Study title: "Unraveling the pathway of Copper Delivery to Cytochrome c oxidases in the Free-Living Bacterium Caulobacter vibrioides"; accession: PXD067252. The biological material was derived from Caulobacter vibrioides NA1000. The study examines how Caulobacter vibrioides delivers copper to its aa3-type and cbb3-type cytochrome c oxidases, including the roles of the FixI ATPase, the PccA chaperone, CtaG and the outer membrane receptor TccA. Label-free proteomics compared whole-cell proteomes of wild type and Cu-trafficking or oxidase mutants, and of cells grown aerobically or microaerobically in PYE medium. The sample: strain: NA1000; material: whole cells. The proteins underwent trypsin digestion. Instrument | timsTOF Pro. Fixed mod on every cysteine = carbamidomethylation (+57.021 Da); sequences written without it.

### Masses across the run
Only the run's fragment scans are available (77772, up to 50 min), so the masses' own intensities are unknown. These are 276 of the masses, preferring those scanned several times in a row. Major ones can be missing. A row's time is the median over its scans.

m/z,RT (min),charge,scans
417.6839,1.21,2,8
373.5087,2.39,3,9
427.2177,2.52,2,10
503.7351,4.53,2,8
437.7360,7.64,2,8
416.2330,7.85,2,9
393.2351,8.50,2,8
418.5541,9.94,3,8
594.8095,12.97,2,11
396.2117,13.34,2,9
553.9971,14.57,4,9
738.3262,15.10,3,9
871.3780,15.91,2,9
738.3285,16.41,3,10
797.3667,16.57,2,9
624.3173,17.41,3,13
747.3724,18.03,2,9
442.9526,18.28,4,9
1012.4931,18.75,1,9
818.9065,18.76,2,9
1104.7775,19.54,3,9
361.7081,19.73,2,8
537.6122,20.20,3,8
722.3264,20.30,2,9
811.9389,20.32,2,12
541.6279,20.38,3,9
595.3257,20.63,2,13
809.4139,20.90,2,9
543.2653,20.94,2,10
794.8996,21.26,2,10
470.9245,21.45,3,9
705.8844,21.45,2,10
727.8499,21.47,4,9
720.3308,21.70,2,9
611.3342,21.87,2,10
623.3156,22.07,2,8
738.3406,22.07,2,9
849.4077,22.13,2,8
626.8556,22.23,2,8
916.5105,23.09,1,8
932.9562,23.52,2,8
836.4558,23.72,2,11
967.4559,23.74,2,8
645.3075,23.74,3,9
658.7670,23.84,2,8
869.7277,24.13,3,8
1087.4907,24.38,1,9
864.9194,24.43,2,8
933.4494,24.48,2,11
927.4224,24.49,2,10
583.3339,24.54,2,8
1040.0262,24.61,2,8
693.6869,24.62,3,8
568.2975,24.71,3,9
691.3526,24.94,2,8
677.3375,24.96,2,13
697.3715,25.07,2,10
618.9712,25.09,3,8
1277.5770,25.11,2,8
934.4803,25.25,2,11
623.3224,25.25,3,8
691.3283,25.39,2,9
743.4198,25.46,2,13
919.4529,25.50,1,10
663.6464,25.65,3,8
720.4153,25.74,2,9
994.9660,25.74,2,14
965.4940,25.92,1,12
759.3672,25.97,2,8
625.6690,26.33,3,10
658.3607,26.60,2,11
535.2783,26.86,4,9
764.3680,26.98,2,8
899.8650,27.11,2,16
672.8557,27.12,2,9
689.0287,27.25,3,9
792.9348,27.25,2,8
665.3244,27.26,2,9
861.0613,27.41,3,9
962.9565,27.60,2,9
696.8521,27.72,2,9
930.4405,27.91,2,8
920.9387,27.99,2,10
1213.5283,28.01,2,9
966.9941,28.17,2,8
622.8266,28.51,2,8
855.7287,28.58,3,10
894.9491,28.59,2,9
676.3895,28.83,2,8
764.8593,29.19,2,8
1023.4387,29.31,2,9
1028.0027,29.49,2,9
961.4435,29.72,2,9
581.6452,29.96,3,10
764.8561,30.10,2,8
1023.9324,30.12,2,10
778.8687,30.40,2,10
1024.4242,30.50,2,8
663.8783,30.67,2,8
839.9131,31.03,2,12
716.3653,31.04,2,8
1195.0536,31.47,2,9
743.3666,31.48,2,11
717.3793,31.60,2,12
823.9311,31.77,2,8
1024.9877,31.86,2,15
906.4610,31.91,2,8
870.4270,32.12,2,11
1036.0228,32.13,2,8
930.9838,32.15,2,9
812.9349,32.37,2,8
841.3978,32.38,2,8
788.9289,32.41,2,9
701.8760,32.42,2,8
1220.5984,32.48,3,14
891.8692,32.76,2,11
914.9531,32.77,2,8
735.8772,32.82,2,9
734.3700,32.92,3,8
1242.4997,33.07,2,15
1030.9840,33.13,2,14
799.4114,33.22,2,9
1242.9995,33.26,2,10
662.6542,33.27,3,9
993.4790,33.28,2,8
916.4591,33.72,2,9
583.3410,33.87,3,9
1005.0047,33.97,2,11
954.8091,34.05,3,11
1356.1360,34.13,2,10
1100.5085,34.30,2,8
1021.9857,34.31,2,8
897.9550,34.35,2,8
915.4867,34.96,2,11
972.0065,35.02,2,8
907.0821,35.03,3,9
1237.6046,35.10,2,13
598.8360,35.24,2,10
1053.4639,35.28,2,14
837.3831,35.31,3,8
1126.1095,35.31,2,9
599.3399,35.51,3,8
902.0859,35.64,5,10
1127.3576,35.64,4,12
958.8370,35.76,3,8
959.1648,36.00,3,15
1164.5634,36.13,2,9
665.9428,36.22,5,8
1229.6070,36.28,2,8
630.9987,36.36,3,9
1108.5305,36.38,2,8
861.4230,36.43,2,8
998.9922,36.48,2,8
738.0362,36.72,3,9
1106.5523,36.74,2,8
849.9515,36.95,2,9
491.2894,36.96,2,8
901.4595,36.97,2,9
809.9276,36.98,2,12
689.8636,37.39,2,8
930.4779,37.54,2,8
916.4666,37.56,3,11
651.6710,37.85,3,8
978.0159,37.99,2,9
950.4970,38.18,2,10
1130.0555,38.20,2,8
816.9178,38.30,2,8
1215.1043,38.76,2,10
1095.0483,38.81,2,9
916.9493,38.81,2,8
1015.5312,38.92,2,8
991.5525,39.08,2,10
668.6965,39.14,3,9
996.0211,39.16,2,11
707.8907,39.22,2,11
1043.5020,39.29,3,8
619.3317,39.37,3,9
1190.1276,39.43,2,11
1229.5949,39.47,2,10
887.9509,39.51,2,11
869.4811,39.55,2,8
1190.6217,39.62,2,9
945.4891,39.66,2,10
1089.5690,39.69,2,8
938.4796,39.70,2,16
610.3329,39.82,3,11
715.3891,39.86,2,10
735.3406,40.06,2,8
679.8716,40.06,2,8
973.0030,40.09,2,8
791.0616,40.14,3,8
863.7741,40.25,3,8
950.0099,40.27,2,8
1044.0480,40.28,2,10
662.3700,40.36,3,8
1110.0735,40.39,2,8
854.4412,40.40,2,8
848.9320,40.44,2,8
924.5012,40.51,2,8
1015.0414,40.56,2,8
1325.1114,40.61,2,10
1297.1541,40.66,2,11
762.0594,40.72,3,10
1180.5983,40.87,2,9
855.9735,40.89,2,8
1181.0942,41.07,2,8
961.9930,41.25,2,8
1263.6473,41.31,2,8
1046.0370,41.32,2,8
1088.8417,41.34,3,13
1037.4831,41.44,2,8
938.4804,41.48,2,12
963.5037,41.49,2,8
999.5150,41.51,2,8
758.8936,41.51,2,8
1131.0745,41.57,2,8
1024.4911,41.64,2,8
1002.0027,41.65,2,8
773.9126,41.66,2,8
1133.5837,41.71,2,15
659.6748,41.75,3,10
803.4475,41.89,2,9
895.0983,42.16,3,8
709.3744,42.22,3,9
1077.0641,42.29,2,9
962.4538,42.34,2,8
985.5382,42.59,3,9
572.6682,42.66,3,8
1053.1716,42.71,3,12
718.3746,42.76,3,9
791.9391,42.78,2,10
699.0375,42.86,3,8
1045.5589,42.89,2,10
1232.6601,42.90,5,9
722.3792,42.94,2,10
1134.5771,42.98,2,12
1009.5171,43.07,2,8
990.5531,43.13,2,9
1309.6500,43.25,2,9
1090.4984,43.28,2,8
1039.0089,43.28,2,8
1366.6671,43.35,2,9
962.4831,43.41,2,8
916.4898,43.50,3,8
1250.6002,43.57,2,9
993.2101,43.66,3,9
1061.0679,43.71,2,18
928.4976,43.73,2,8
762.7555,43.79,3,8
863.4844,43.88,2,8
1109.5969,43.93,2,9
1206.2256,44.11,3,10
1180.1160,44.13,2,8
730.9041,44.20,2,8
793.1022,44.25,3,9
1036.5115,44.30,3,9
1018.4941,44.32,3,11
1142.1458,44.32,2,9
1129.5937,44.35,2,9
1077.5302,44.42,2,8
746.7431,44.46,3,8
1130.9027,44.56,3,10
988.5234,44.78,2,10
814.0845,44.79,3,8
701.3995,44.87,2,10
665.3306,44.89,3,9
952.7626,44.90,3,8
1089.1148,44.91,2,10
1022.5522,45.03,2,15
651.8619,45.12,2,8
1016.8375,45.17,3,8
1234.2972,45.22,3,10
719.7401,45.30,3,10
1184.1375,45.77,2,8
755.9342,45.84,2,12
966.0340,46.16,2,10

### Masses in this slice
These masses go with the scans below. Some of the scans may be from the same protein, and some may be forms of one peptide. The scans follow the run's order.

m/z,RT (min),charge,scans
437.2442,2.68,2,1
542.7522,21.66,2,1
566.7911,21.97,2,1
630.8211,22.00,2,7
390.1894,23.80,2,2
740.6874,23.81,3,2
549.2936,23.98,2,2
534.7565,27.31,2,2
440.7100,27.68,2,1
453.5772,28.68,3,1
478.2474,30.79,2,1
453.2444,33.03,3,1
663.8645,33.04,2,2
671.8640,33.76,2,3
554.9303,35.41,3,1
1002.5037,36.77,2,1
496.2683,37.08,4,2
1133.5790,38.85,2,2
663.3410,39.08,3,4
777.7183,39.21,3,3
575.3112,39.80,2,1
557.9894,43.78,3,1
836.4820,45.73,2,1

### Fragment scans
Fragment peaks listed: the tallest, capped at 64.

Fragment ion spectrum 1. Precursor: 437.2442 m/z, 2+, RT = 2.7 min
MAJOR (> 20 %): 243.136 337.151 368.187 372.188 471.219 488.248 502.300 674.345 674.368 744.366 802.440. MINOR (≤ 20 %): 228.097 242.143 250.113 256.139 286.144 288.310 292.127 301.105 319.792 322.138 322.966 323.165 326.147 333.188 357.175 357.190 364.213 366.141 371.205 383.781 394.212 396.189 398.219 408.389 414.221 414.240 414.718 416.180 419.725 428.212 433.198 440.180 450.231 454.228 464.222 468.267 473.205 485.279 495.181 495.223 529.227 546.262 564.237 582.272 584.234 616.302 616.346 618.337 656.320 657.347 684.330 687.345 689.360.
Suggested sequence: AKGDLQNK, high
Source protein: UPF0337 protein CC_0938 (CC_0938, Q9A9N8)
Labelled peaks:
* 243.136 = b5^2
* 357.175 = internal-DLQ
* 371.205 = y3-18
* 372.188 = b4
* 471.219 = internal-DLQN
* 485.279 = b5
* 502.300 = y4
* 674.345 = y6
* 802.440 = y7
Likely also present: KGAQPTDR, 2+, precursor 436.73. Ions: y4 488.248, y5 616.302, y6 687.345, y7 744.366

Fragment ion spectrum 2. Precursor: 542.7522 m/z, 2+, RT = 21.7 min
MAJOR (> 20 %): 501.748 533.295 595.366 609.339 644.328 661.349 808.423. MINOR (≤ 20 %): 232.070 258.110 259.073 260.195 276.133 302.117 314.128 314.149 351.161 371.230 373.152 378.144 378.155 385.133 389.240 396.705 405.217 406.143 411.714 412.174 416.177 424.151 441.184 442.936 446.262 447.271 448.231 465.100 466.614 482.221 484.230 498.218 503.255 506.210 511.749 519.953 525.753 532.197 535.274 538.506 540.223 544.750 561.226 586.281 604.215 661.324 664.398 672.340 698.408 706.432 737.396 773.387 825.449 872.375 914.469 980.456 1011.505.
Suggested sequence: EM[+15.9949]FQSGELK, very high
Source protein: Glutaredoxin (CCNA_02591, A0A0H3CA63)
Labelled peaks:
* 259.073 = b2-18
* 260.195 = y2
* 276.133 = internal-FQ
* 371.230 = y3-18
* 389.240 = y3
* 406.143 = b3-18
* 424.151 = b3
* 446.262 = y4
* 533.295 = y5
* 644.328 = y6-17
* 661.349 = y6
* 808.423 = y7

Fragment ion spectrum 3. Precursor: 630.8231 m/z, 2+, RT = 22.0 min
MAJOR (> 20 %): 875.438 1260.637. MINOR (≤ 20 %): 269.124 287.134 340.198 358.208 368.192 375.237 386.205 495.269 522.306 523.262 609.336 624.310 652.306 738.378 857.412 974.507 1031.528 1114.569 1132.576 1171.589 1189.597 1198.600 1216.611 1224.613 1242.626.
Suggested sequence: AGTGVHESFTVR, very high
Source protein: Large ribosomal subunit protein bL19 (rplS, P58167)
Labelled peaks:
* 269.124 = b4-18
* 287.134 = b4
* 358.208 = y3-17
* 368.192 = b5-18
* 375.237 = y3
* 386.205 = b5
* 495.269 = a6
* 522.306 = y4
* 523.262 = b6
* 609.336 = y5
* 624.310 = a7
* 652.306 = b7
* 738.378 = y6
* 875.438 = y7
* 974.507 = y8
* 1031.528 = y9
* 1114.569 = y10-18
* 1132.576 = y10
* 1171.589 = y11-18
* 1189.597 = y11
* 1260.637 = prec

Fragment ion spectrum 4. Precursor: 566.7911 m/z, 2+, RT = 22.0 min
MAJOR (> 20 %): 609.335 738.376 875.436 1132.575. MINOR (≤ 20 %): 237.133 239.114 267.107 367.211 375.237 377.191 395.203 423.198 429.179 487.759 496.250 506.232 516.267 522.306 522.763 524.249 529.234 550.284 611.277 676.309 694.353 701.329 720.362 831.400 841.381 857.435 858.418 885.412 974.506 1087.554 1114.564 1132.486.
Against scan 3, the neutral mass is about 128.06 Da lighter. Recurring here: scan 3's y3, y4, y5, y6, y7 and y8. Shifted by that mass: scan 3's b6 to 395.203 (b4 here), b7 to 524.249 (b5 here).
Suggested sequence: TGVHESFTVR, very high
Source protein: Large ribosomal subunit protein bL19 (rplS, P58167)
Labelled peaks:
* 237.133 = internal-VH
* 239.114 = internal-HE-28
* 267.107 = internal-HE
* 367.211 = a4
* 375.237 = y3
* 377.191 = b4-18
* 395.203 = b4
* 423.198 = internal-GVHE
* 487.759 = y8^2
* 496.250 = a5
* 506.232 = b5-18
* 516.267 = y9^2
* 522.306 = y4
* 524.249 = b5
* 609.335 = y5
* 611.277 = b6
* 720.362 = y6-18
* 738.376 = y6
* 841.381 = b8-18
* 857.435 = y7-18
* 858.418 = y7-17
* 875.436 = y7
* 974.506 = y8
* 1132.575 = prec

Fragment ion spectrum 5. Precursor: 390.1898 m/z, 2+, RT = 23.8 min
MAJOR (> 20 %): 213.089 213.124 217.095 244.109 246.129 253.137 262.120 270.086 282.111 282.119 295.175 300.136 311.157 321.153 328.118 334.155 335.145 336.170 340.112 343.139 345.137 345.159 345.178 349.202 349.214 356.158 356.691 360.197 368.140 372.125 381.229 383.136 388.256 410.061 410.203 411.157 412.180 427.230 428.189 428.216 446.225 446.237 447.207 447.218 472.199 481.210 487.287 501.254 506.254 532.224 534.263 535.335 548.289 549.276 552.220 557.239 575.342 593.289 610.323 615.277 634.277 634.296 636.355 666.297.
Suggested sequence: VTGSMER, low
Source protein: UvrABC system protein B (uvrB, A0A0H3CCA9), if the peptide is right
Labelled peaks:
* 345.178 = b4

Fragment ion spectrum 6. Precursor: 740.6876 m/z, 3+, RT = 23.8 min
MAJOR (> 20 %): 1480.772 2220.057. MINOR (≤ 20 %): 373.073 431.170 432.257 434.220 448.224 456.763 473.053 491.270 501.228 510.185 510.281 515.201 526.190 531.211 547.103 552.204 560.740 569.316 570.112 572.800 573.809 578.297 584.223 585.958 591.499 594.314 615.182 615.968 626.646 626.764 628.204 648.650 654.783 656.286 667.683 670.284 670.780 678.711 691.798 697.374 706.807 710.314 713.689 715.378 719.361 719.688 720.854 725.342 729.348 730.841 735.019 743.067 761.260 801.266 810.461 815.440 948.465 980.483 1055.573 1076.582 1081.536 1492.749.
Suggested sequence: GGFNNTHGAAM[+15.9949]AGHAIQHAVSR, high
Source protein: acetyl-CoA C-acyltransferase (CCNA_03575, A0A0H3CFB3)
Labelled peaks:
* 432.257 = y4
* 569.316 = y5
* 573.809 = y11^2
* 670.284 = b14^2
* 697.374 = y6
* 735.019 = prec-17^3
* 810.461 = y7
* 1492.749 = y15
* 2220.057 = prec

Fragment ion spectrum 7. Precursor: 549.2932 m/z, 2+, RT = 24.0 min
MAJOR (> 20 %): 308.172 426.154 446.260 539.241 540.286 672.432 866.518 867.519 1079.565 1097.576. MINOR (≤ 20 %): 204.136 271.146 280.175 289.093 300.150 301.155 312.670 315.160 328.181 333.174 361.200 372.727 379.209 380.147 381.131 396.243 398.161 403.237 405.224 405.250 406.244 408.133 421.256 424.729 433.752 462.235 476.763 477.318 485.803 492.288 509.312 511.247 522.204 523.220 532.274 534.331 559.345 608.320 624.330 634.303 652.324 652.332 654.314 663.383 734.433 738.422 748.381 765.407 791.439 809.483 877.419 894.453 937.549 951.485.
Suggested sequence: CAGHLLLEGK, very high
Source protein: acetyl-CoA C-acyltransferase (CCNA_03575, A0A0H3CFB3)
Labelled peaks:
* 204.136 = y2
* 280.175 = y5^2
* 289.093 = b3
* 308.172 = internal-GHL
* 315.160 = y3-18
* 333.174 = y3
* 379.209 = internal-AGHL
* 396.243 = y7-18^2
* 398.161 = a4
* 405.250 = y7^2
* 421.256 = internal-GHLL
* 426.154 = b4
* 433.752 = y8^2
* 446.260 = y4
* 477.318 = internal-HLLL
* 511.247 = a5
* 539.241 = b5
* 540.286 = prec-18^2
* 559.345 = y5
* 624.330 = a6
* 634.303 = b6-18
* 652.324 = b6
* 672.432 = y6
* 765.407 = b7
* 809.483 = y7
* 866.518 = y8
* 894.453 = b8
* 937.549 = y9
* 951.485 = b9
* 1097.576 = prec

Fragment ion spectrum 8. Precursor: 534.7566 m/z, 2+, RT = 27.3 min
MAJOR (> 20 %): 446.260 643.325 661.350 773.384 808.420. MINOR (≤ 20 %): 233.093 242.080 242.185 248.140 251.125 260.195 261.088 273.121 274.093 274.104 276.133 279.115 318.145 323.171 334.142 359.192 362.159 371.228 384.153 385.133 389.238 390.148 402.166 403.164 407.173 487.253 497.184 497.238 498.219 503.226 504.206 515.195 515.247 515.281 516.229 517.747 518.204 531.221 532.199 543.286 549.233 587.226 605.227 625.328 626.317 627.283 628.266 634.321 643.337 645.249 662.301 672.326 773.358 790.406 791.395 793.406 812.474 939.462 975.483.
Against scan 2, the neutral mass is about 15.99 Da lighter. Shared peaks include that scan's y2, y3, y4, y6 and y7.
Suggested sequence: EMFQSGELK, very high
Source protein: Glutaredoxin (CCNA_02591, A0A0H3CA63)
Labelled peaks:
* 233.093 = a2
* 242.185 = y2-18
* 248.140 = internal-FQ-28
* 260.195 = y2
* 261.088 = b2
* 273.121 = internal-QSG
* 274.104 = internal-SGE
* 276.133 = internal-FQ
* 279.115 = internal-MF
* 371.228 = y3-18
* 389.238 = y3
* 390.148 = b3-18
* 407.173 = internal-MFQ
* 446.260 = y4
* 515.281 = y5-18
* 518.204 = b4-18
* 643.337 = y6-18
* 661.350 = y6
* 790.406 = y7-18
* 791.395 = y7-17
* 808.420 = y7
* 939.462 = y8

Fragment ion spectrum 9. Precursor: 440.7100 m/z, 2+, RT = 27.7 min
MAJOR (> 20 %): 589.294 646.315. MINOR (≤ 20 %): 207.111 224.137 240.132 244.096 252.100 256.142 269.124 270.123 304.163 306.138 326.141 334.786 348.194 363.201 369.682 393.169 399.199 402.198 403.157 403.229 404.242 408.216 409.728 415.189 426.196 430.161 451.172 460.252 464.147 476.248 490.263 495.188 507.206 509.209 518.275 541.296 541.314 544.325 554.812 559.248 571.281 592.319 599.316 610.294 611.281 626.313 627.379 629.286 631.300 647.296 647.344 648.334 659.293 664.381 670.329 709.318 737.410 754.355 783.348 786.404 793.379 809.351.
Suggested sequence: SFGEGVER, very high
Source protein: Large ribosomal subunit protein bL19 (rplS, P58167)
Labelled peaks:
* 207.111 = a2
* 304.163 = y2
* 403.157 = b4-18
* 403.229 = y3
* 460.252 = y4
* 559.248 = b6-18
* 571.281 = y5-18
* 589.294 = y5
* 629.286 = y6-17
* 646.315 = y6
* 793.379 = y7

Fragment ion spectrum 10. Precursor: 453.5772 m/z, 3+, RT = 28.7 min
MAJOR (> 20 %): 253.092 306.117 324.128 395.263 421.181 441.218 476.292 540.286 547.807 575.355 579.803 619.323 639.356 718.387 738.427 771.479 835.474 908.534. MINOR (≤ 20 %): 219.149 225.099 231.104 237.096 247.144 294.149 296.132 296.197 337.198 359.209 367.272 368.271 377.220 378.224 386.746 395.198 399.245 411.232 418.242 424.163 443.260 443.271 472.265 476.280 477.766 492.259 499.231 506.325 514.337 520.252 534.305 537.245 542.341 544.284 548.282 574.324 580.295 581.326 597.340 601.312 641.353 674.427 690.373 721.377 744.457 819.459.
Suggested sequence: TVADHPVVVFM[+15.9949]K, very high
Source protein: Glutaredoxin (CCNA_02591, A0A0H3CA63)
Labelled peaks:
* 294.149 = y2
* 296.197 = internal-PVV
* 377.220 = y3-64
* 395.263 = internal-PVVV
* 418.242 = y7^2
* 421.181 = internal-ADHP
* 441.218 = y3
* 540.286 = y4
* 544.284 = y9^2
* 547.807 = y10-64^2
* 575.355 = y5-64
* 579.803 = y10^2
* 639.356 = y5
* 674.427 = y6-64
* 738.427 = y6
* 771.479 = y7-64
* 835.474 = y7
* 908.534 = y8-64

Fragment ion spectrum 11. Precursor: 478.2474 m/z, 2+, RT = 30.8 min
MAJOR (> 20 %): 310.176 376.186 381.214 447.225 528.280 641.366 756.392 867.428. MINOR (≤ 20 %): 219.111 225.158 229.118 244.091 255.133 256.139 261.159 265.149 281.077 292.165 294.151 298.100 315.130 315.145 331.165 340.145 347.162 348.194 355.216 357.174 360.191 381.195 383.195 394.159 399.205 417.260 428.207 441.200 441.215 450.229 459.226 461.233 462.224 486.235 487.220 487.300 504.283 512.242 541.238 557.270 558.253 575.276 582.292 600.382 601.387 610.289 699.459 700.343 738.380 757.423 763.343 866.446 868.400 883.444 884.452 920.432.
Suggested sequence: AQDLFAYK, very high
Source protein: Bacterial ceramide synthase (bcerS, A0A0H3C8X0)
Labelled peaks:
* 219.111 = internal-FA
* 229.118 = internal-DL
* 244.091 = internal-QD
* 261.159 = internal-LF
* 292.165 = y2-18
* 298.100 = b3-17
* 310.176 = y2
* 315.130 = b3
* 357.174 = internal-QDL
* 376.186 = internal-DLF
* 381.214 = y3
* 447.225 = internal-DLFA
* 528.280 = y4
* 557.270 = b5-18
* 558.253 = b5-17
* 575.276 = b5
* 641.366 = y5
* 738.380 = y6-18
* 756.392 = y6
* 866.446 = y7-18
* 867.428 = y7-17
* 884.452 = y7

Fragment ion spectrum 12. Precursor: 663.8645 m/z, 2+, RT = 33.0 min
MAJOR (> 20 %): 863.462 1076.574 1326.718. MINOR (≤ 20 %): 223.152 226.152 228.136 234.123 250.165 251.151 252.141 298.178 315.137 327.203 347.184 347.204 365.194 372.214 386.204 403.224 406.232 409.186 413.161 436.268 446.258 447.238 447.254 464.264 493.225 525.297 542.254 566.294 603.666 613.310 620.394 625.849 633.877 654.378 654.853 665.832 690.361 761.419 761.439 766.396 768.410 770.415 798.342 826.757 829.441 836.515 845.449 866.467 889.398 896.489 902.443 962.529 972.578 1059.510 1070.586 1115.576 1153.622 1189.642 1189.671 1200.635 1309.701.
Suggested sequence: HLNVPSIYVER, very high
Source protein: Orotate phosphoribosyltransferase (pyrE, B8H621)
Labelled peaks:
* 223.152 = a2
* 228.136 = internal-LN
* 251.151 = b2
* 298.178 = internal-PSI
* 327.203 = internal-LNV
* 347.184 = b3-18
* 365.194 = b3
* 372.214 = b7-18^2
* 386.204 = y3-17
* 403.224 = y3
* 436.268 = a4
* 446.258 = b4-18
* 447.238 = b4-17
* 464.264 = b4
* 566.294 = y4
* 654.853 = prec-18^2
* 761.439 = b7
* 845.449 = y7-18
* 863.462 = y7
* 962.529 = y8
* 1076.574 = y9
* 1189.671 = y10
* 1326.718 = prec

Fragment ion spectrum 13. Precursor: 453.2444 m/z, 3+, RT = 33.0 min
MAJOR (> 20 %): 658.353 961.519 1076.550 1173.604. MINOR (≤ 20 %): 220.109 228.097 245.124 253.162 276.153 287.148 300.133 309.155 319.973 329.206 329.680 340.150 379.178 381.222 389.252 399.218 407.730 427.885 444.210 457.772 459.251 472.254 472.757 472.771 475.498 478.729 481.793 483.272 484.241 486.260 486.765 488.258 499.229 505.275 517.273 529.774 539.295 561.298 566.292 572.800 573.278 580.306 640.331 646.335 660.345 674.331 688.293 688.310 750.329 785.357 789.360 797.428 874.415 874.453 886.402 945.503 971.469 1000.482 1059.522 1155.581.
Suggested sequence: AIPDFRPGDTLR, very high
Source protein: Large ribosomal subunit protein bL19 (rplS, P58167)
Labelled peaks:
* 329.680 = y6^2
* 389.252 = y3
* 399.218 = b7^2
* 407.730 = y7^2
* 472.254 = y8-18^2
* 472.757 = y8-17^2
* 484.241 = internal-PGDTL
* 486.260 = y4-18
* 529.774 = y9-18^2
* 561.298 = y5
* 640.331 = y6-18
* 658.353 = y6
* 797.428 = b7
* 961.519 = y8
* 1059.522 = y9-17
* 1076.550 = y9
* 1155.581 = y10-18
* 1173.604 = y10

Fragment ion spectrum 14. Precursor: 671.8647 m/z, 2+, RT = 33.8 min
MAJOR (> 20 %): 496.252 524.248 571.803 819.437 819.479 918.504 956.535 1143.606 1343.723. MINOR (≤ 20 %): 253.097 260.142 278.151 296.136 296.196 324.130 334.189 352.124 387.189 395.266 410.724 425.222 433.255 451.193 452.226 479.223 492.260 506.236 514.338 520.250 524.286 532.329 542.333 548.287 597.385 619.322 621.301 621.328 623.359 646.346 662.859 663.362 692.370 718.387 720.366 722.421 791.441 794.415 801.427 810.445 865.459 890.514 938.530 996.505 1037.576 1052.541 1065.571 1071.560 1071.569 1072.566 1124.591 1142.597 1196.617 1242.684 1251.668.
Relative to scan 10, the neutral mass is about 15.99 Da lighter. Moved by the same mass: that scan's y2 to 278.151, y3 to 425.222, y4 to 524.286, y5 to 623.359, y6 to 722.421.
Suggested sequence: TVADHPVVVFMK, very high
Source protein: Glutaredoxin (CCNA_02591, A0A0H3CA63)
Labelled peaks:
* 260.142 = y2-18
* 278.151 = y2
* 296.196 = internal-PVV
* 324.130 = internal-ADH
* 334.189 = internal-HPV
* 387.189 = b4
* 395.266 = internal-PVVV
* 425.222 = y3
* 433.255 = internal-HPVV
* 496.252 = a5
* 506.236 = b5-18
* 524.248 = b5
* 524.286 = y4
* 542.333 = internal-PVVVF
* 571.803 = y10^2
* 621.301 = b6
* 621.328 = y11^2
* 623.359 = y5
* 662.859 = prec-18^2
* 663.362 = prec-17^2
* 692.370 = a7
* 720.366 = b7
* 722.421 = y6
* 791.441 = a8
* 801.427 = b8-18
* 819.437 = b8
* 819.479 = y7
* 890.514 = a9
* 918.504 = b9
* 956.535 = y8
* 1037.576 = a10
* 1065.571 = b10
* 1071.569 = y9
* 1072.566 = y9 M+1
* 1124.591 = y10-18
* 1142.597 = y10
* 1196.617 = b11

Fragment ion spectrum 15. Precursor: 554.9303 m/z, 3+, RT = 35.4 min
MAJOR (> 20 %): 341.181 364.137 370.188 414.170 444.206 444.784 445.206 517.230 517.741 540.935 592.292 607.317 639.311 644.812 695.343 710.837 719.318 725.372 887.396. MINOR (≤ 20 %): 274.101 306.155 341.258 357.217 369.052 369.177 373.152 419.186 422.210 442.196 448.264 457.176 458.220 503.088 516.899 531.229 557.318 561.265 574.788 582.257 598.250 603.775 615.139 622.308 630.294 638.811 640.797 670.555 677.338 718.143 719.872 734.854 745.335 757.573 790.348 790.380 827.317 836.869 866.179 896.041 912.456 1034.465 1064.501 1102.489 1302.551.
Suggested sequence: GDTIEIFPAHYEDR, very high
Source protein: UvrABC system protein B (uvrB, A0A0H3CCA9)
Labelled peaks:
* 274.101 = b3
* 306.155 = internal-PAH
* 369.177 = b4-18
* 419.186 = y3
* 444.206 = y7^2
* 517.741 = y8^2
* 582.257 = y4
* 630.294 = y10-17^2
* 638.811 = y10^2
* 639.311 = y10^2 M+1
* 695.343 = y11^2
* 719.318 = y5
* 790.348 = y6
* 887.396 = y7
* 1034.465 = y8

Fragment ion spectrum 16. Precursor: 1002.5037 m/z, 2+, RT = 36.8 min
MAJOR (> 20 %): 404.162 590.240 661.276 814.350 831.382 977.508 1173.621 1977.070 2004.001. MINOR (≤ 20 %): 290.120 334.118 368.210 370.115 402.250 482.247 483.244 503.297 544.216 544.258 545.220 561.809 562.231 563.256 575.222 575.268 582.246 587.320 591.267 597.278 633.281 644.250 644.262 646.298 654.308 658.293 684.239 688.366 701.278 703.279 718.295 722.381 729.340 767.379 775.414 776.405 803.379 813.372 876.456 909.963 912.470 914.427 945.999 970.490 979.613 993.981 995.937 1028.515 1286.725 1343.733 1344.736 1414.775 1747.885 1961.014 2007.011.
Suggested sequence: NAAM[+15.9949]WAGLPVTTSGQTINR, very high
Source protein: acetyl-CoA C-acyltransferase (CCNA_03575, A0A0H3CFB3)
Labelled peaks:
* 290.120 = internal-AAM[+15.9949]
* 402.250 = y3
* 404.162 = b4
* 503.297 = y4
* 587.320 = y11^2
* 590.240 = b5
* 597.278 = b6-64
* 633.281 = a6
* 644.250 = b6-17
* 661.276 = b6
* 688.366 = y6
* 701.278 = b7-17
* 718.295 = b7
* 775.414 = y7
* 813.372 = b8-18
* 814.350 = b8-17
* 831.382 = b8
* 876.456 = y8
* 909.963 = y17^2
* 977.508 = y9
* 993.981 = prec-17^2
* 1173.621 = y11
* 1286.725 = y12
* 1343.733 = y13
* 1344.736 = y13 M+1
* 1414.775 = y14
* 1747.885 = y16
* 2004.001 = prec

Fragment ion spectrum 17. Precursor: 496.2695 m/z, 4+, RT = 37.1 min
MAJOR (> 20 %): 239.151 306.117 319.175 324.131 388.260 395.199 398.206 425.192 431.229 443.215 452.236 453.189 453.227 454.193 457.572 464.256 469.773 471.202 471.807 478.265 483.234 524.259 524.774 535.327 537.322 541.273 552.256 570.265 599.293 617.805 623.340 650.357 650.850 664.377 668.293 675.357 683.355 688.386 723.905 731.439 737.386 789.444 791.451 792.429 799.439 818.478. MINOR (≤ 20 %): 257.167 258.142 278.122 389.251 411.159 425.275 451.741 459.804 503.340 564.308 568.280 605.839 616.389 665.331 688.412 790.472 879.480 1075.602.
Suggested sequence: EGHFVLSSGLHSPVFLQK, very high
Source protein: Orotate phosphoribosyltransferase (pyrE, B8H621)
Labelled peaks:
* 258.142 = y2-17
* 306.117 = b3-18
* 324.131 = b3
* 388.260 = y3
* 431.229 = internal-SPVF
* 453.189 = b4-18
* 471.202 = b4
* 478.265 = y8^2
* 535.327 = y4
* 552.256 = b5-18
* 570.265 = b5
* 650.357 = y12^2
* 665.331 = b6-18
* 683.355 = b6
* 731.439 = y6
* 818.478 = y7

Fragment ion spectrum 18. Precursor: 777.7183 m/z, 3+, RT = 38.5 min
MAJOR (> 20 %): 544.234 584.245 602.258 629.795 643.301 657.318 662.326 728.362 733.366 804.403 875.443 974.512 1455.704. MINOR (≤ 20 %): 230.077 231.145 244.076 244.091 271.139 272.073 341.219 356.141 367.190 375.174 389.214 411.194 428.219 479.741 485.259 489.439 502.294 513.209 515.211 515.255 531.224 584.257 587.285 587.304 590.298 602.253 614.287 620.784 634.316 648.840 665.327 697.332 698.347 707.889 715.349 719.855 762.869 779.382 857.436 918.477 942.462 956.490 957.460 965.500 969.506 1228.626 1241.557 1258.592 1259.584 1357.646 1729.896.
Suggested sequence: ECIQAIKDAGGDVVAAACIVDR, very high
Source protein: Orotate phosphoribosyltransferase (pyrE, B8H621)
Labelled peaks:
* 230.077 = internal-GGD
* 244.091 = internal-DAG
* 272.073 = b2-18
* 341.219 = internal-VVAA
* 367.190 = y6^2
* 375.174 = a3
* 389.214 = y3
* 479.741 = b8^2
* 502.294 = y4
* 513.209 = b4-18
* 515.255 = b9^2
* 531.224 = b4
* 584.245 = b5-18
* 602.258 = b5
* 620.784 = b12-18^2
* 629.795 = b12^2
* 643.301 = y13-17^2
* 662.326 = y5
* 697.332 = b6-18
* 715.349 = b6
* 719.855 = b14-18^2
* 733.366 = y6
* 804.403 = y7
* 857.436 = y8-18
* 875.443 = y8
* 956.490 = y9-18
* 974.512 = y9
* 1241.557 = b12-17
* 1258.592 = b12
* 1357.646 = b13
* 1729.896 = y17

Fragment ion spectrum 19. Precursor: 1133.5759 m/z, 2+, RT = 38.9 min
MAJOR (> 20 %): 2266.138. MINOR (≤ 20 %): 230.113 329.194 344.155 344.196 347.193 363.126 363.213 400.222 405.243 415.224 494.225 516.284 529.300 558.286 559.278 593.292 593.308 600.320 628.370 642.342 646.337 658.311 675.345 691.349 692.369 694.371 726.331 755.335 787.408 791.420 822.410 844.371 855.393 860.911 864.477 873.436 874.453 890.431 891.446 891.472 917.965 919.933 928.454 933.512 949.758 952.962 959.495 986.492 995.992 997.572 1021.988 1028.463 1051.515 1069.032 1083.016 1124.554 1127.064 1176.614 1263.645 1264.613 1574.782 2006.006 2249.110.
Suggested sequence: FITAGNASQLSDGAAAVVVM[+15.9949]EAK, very high
Source protein: acetyl-CoA C-acyltransferase (CCNA_03575, A0A0H3CFB3)
Labelled peaks:
* 230.113 = internal-TAG
* 344.155 = internal-TAGN
* 344.196 = b3-18
* 347.193 = y3
* 400.222 = internal-ASQL
* 494.225 = y4
* 529.300 = y5-64
* 593.292 = y5
* 628.370 = y6-64
* 658.311 = b7-17
* 675.345 = b7
* 692.369 = y6
* 787.408 = y16-18^2
* 791.420 = y7
* 890.431 = b9
* 933.512 = y9
* 952.962 = y20^2
* 986.492 = b10-17
* 997.572 = y11-64
* 1051.515 = y22-17^2
* 1124.554 = prec-18^2
* 1176.614 = y12
* 1263.645 = y13
* 1574.782 = b17
* 2006.006 = y21
* 2266.138 = prec

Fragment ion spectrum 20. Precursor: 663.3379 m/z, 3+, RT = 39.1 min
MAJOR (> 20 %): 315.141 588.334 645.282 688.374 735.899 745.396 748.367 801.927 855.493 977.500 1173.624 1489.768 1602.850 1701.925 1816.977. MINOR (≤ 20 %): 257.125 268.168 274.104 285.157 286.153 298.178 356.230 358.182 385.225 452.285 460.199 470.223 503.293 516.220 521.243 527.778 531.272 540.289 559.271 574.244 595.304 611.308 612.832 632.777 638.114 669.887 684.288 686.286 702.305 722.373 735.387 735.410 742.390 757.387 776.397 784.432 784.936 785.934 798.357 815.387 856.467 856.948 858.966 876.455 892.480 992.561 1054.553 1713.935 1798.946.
Against scan 16, the neutral mass is about 16.00 Da lighter. The peaks in common include scan 16's y4, y6, y8, y9 and y11. Moved by the same mass: scan 16's b5 to 574.244, b6 to 645.282, b7 to 702.305, b8 to 815.387.
Suggested sequence: NAAMWAGLPVTTSGQTINR, very high
Source protein: acetyl-CoA C-acyltransferase (CCNA_03575, A0A0H3CFB3)
Labelled peaks:
* 257.125 = b3
* 268.168 = internal-GLP
* 298.178 = internal-PVT
* 460.199 = internal-AAMW
* 503.293 = y4
* 574.244 = b5
* 645.282 = b6
* 684.288 = b7-18
* 688.374 = y6
* 702.305 = b7
* 798.357 = b8-17
* 815.387 = b8
* 876.455 = y8
* 977.500 = y9
* 1173.624 = y11

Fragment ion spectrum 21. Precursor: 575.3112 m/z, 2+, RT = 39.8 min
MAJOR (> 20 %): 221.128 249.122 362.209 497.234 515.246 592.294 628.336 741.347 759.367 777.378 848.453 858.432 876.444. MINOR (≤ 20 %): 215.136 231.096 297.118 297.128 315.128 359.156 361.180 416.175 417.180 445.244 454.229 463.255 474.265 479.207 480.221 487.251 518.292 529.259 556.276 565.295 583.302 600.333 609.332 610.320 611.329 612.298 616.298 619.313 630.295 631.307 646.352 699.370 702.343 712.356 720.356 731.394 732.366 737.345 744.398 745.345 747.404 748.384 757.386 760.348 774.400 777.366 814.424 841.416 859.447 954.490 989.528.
Suggested sequence: TFLTEQGVIAA, very high
Source protein: Glutaredoxin (CCNA_02591, A0A0H3CA63)
Labelled peaks:
* 221.128 = a2
* 231.096 = internal-TE
* 249.122 = b2
* 297.118 = internal-EQG-18
* 315.128 = internal-EQG
* 359.156 = internal-TEQ
* 362.209 = b3
* 416.175 = internal-TEQG
* 445.244 = b4-18
* 463.255 = b4
* 592.294 = b5
* 702.343 = b6-18
* 720.356 = b6
* 759.367 = b7-18
* 760.348 = b7-17
* 777.378 = b7
* 848.453 = a8
* 858.432 = b8-18
* 876.444 = b8
* 989.528 = b9

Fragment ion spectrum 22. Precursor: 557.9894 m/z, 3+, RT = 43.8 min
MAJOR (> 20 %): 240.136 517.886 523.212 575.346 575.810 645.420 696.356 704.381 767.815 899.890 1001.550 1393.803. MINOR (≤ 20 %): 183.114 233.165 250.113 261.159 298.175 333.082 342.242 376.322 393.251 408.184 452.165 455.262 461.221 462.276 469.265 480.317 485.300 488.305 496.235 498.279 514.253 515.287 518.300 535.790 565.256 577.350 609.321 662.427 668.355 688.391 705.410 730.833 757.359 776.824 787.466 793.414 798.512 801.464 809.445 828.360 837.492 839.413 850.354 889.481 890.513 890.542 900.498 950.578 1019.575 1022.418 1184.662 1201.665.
Suggested sequence: LFPLLSPSIESIEVK, high
Source protein: Large ribosomal subunit protein bL19 (rplS, P58167)
Labelled peaks:
* 233.165 = a2
* 261.159 = b2
* 298.175 = internal-LSP
* 488.305 = y4
* 514.253 = internal-PSIES
* 535.790 = y10-18^2
* 704.381 = y6
* 837.492 = b8-18
* 1001.550 = y9
* 1184.662 = b11
* 1201.665 = y11
* 1393.803 = y13-18

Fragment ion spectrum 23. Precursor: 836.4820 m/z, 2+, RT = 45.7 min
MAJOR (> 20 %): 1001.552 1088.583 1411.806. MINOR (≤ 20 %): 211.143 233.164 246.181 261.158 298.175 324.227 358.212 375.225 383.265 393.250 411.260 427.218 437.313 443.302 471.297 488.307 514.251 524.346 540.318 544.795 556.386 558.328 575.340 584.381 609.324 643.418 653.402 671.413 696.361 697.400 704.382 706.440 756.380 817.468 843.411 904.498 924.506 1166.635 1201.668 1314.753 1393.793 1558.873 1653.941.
Same neutral mass as scan 22, in a different charge state, but 2 min later. The peaks in common include scan 22's b2, y4, y6, y9 and y11.
Suggested sequence: LFPLLSPSIESIEVK, very high
Source protein: Large ribosomal subunit protein bL19 (rplS, P58167)
Labelled peaks:
* 211.143 = internal-PL
* 233.164 = a2
* 246.181 = y2
* 261.158 = b2
* 298.175 = internal-LSP
* 324.227 = internal-PLL
* 358.212 = b3
* 375.225 = y3
* 411.260 = internal-PLLS
* 427.218 = internal-PSIE
* 443.302 = a4
* 471.297 = b4
* 488.307 = y4
* 514.251 = internal-PSIES
* 544.795 = y10^2
* 556.386 = a5
* 575.340 = y5
* 584.381 = b5
* 643.418 = a6
* 653.402 = b6-18
* 671.413 = b6
* 697.400 = y13-18^2
* 704.382 = y6
* 817.468 = y7
* 904.498 = y8
* 1001.552 = y9
* 1088.583 = y10
* 1166.635 = b11-18
* 1201.668 = y11
* 1314.753 = y12
* 1393.793 = y13-18
* 1411.806 = y13
* 1558.873 = y14

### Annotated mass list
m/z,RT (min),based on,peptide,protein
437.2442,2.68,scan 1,AKGDLQNK,CC_0938
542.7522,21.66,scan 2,EM[+15.9949]FQSGELK,Glutaredoxin (A0A0H3CA63)
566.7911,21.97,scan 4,TGVHESFTVR,rplS
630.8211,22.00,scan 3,AGTGVHESFTVR,rplS
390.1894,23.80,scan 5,VTGSMER (uncertain),"uvrB, if the peptide is right"
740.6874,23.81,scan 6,GGFNNTHGAAM[+15.9949]AGHAIQHAVSR,acetyl-CoA C-acyltransferase (A0A0H3CFB3)
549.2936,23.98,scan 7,CAGHLLLEGK,acetyl-CoA C-acyltransferase (A0A0H3CFB3)
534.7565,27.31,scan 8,EMFQSGELK,Glutaredoxin (A0A0H3CA63)
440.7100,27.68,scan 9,SFGEGVER,rplS
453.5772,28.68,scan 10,TVADHPVVVFM[+15.9949]K,Glutaredoxin (A0A0H3CA63)
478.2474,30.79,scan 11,AQDLFAYK,bcerS
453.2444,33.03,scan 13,AIPDFRPGDTLR,rplS
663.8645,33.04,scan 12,HLNVPSIYVER,pyrE
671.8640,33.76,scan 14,TVADHPVVVFMK,Glutaredoxin (A0A0H3CA63)
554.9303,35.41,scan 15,GDTIEIFPAHYEDR,uvrB
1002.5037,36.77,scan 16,NAAM[+15.9949]WAGLPVTTSGQTINR,acetyl-CoA C-acyltransferase (A0A0H3CFB3)
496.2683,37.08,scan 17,EGHFVLSSGLHSPVFLQK,pyrE
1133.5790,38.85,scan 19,FITAGNASQLSDGAAAVVVM[+15.9949]EAK,acetyl-CoA C-acyltransferase (A0A0H3CFB3)
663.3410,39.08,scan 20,NAAMWAGLPVTTSGQTINR,acetyl-CoA C-acyltransferase (A0A0H3CFB3)
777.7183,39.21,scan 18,ECIQAIKDAGGDVVAAACIVDR,pyrE
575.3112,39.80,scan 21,TFLTEQGVIAA,Glutaredoxin (A0A0H3CA63)
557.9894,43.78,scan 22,LFPLLSPSIESIEVK,rplS
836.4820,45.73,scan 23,LFPLLSPSIESIEVK,rplS

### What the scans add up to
- Scans 2, 8, 10, 14 and 21: 3 peptides of Glutaredoxin (CCNA_02591, A0A0H3CA63). These scans cover residues 16-27 and 94-113 of its 113 residues.
- Scans 3, 4, 9, 13, 22 and 23: 5 peptides of Large ribosomal subunit protein bL19 (rplS, P58167). These scans cover residues 22-33, 57-68 and 71-93 of its 131 residues.
- Scans 6, 7, 16, 19 and 20: 4 peptides of acetyl-CoA C-acyltransferase (CCNA_03575, A0A0H3CFB3). These scans cover residues 20-41, 70-88, 243-265 and 360-369 of its 395 residues.
- Scans 12, 17 and 18: 3 peptides of Orotate phosphoribosyltransferase (pyrE, B8H621). These scans cover residues 18-35, 83-93 and 127-148 of its 194 residues.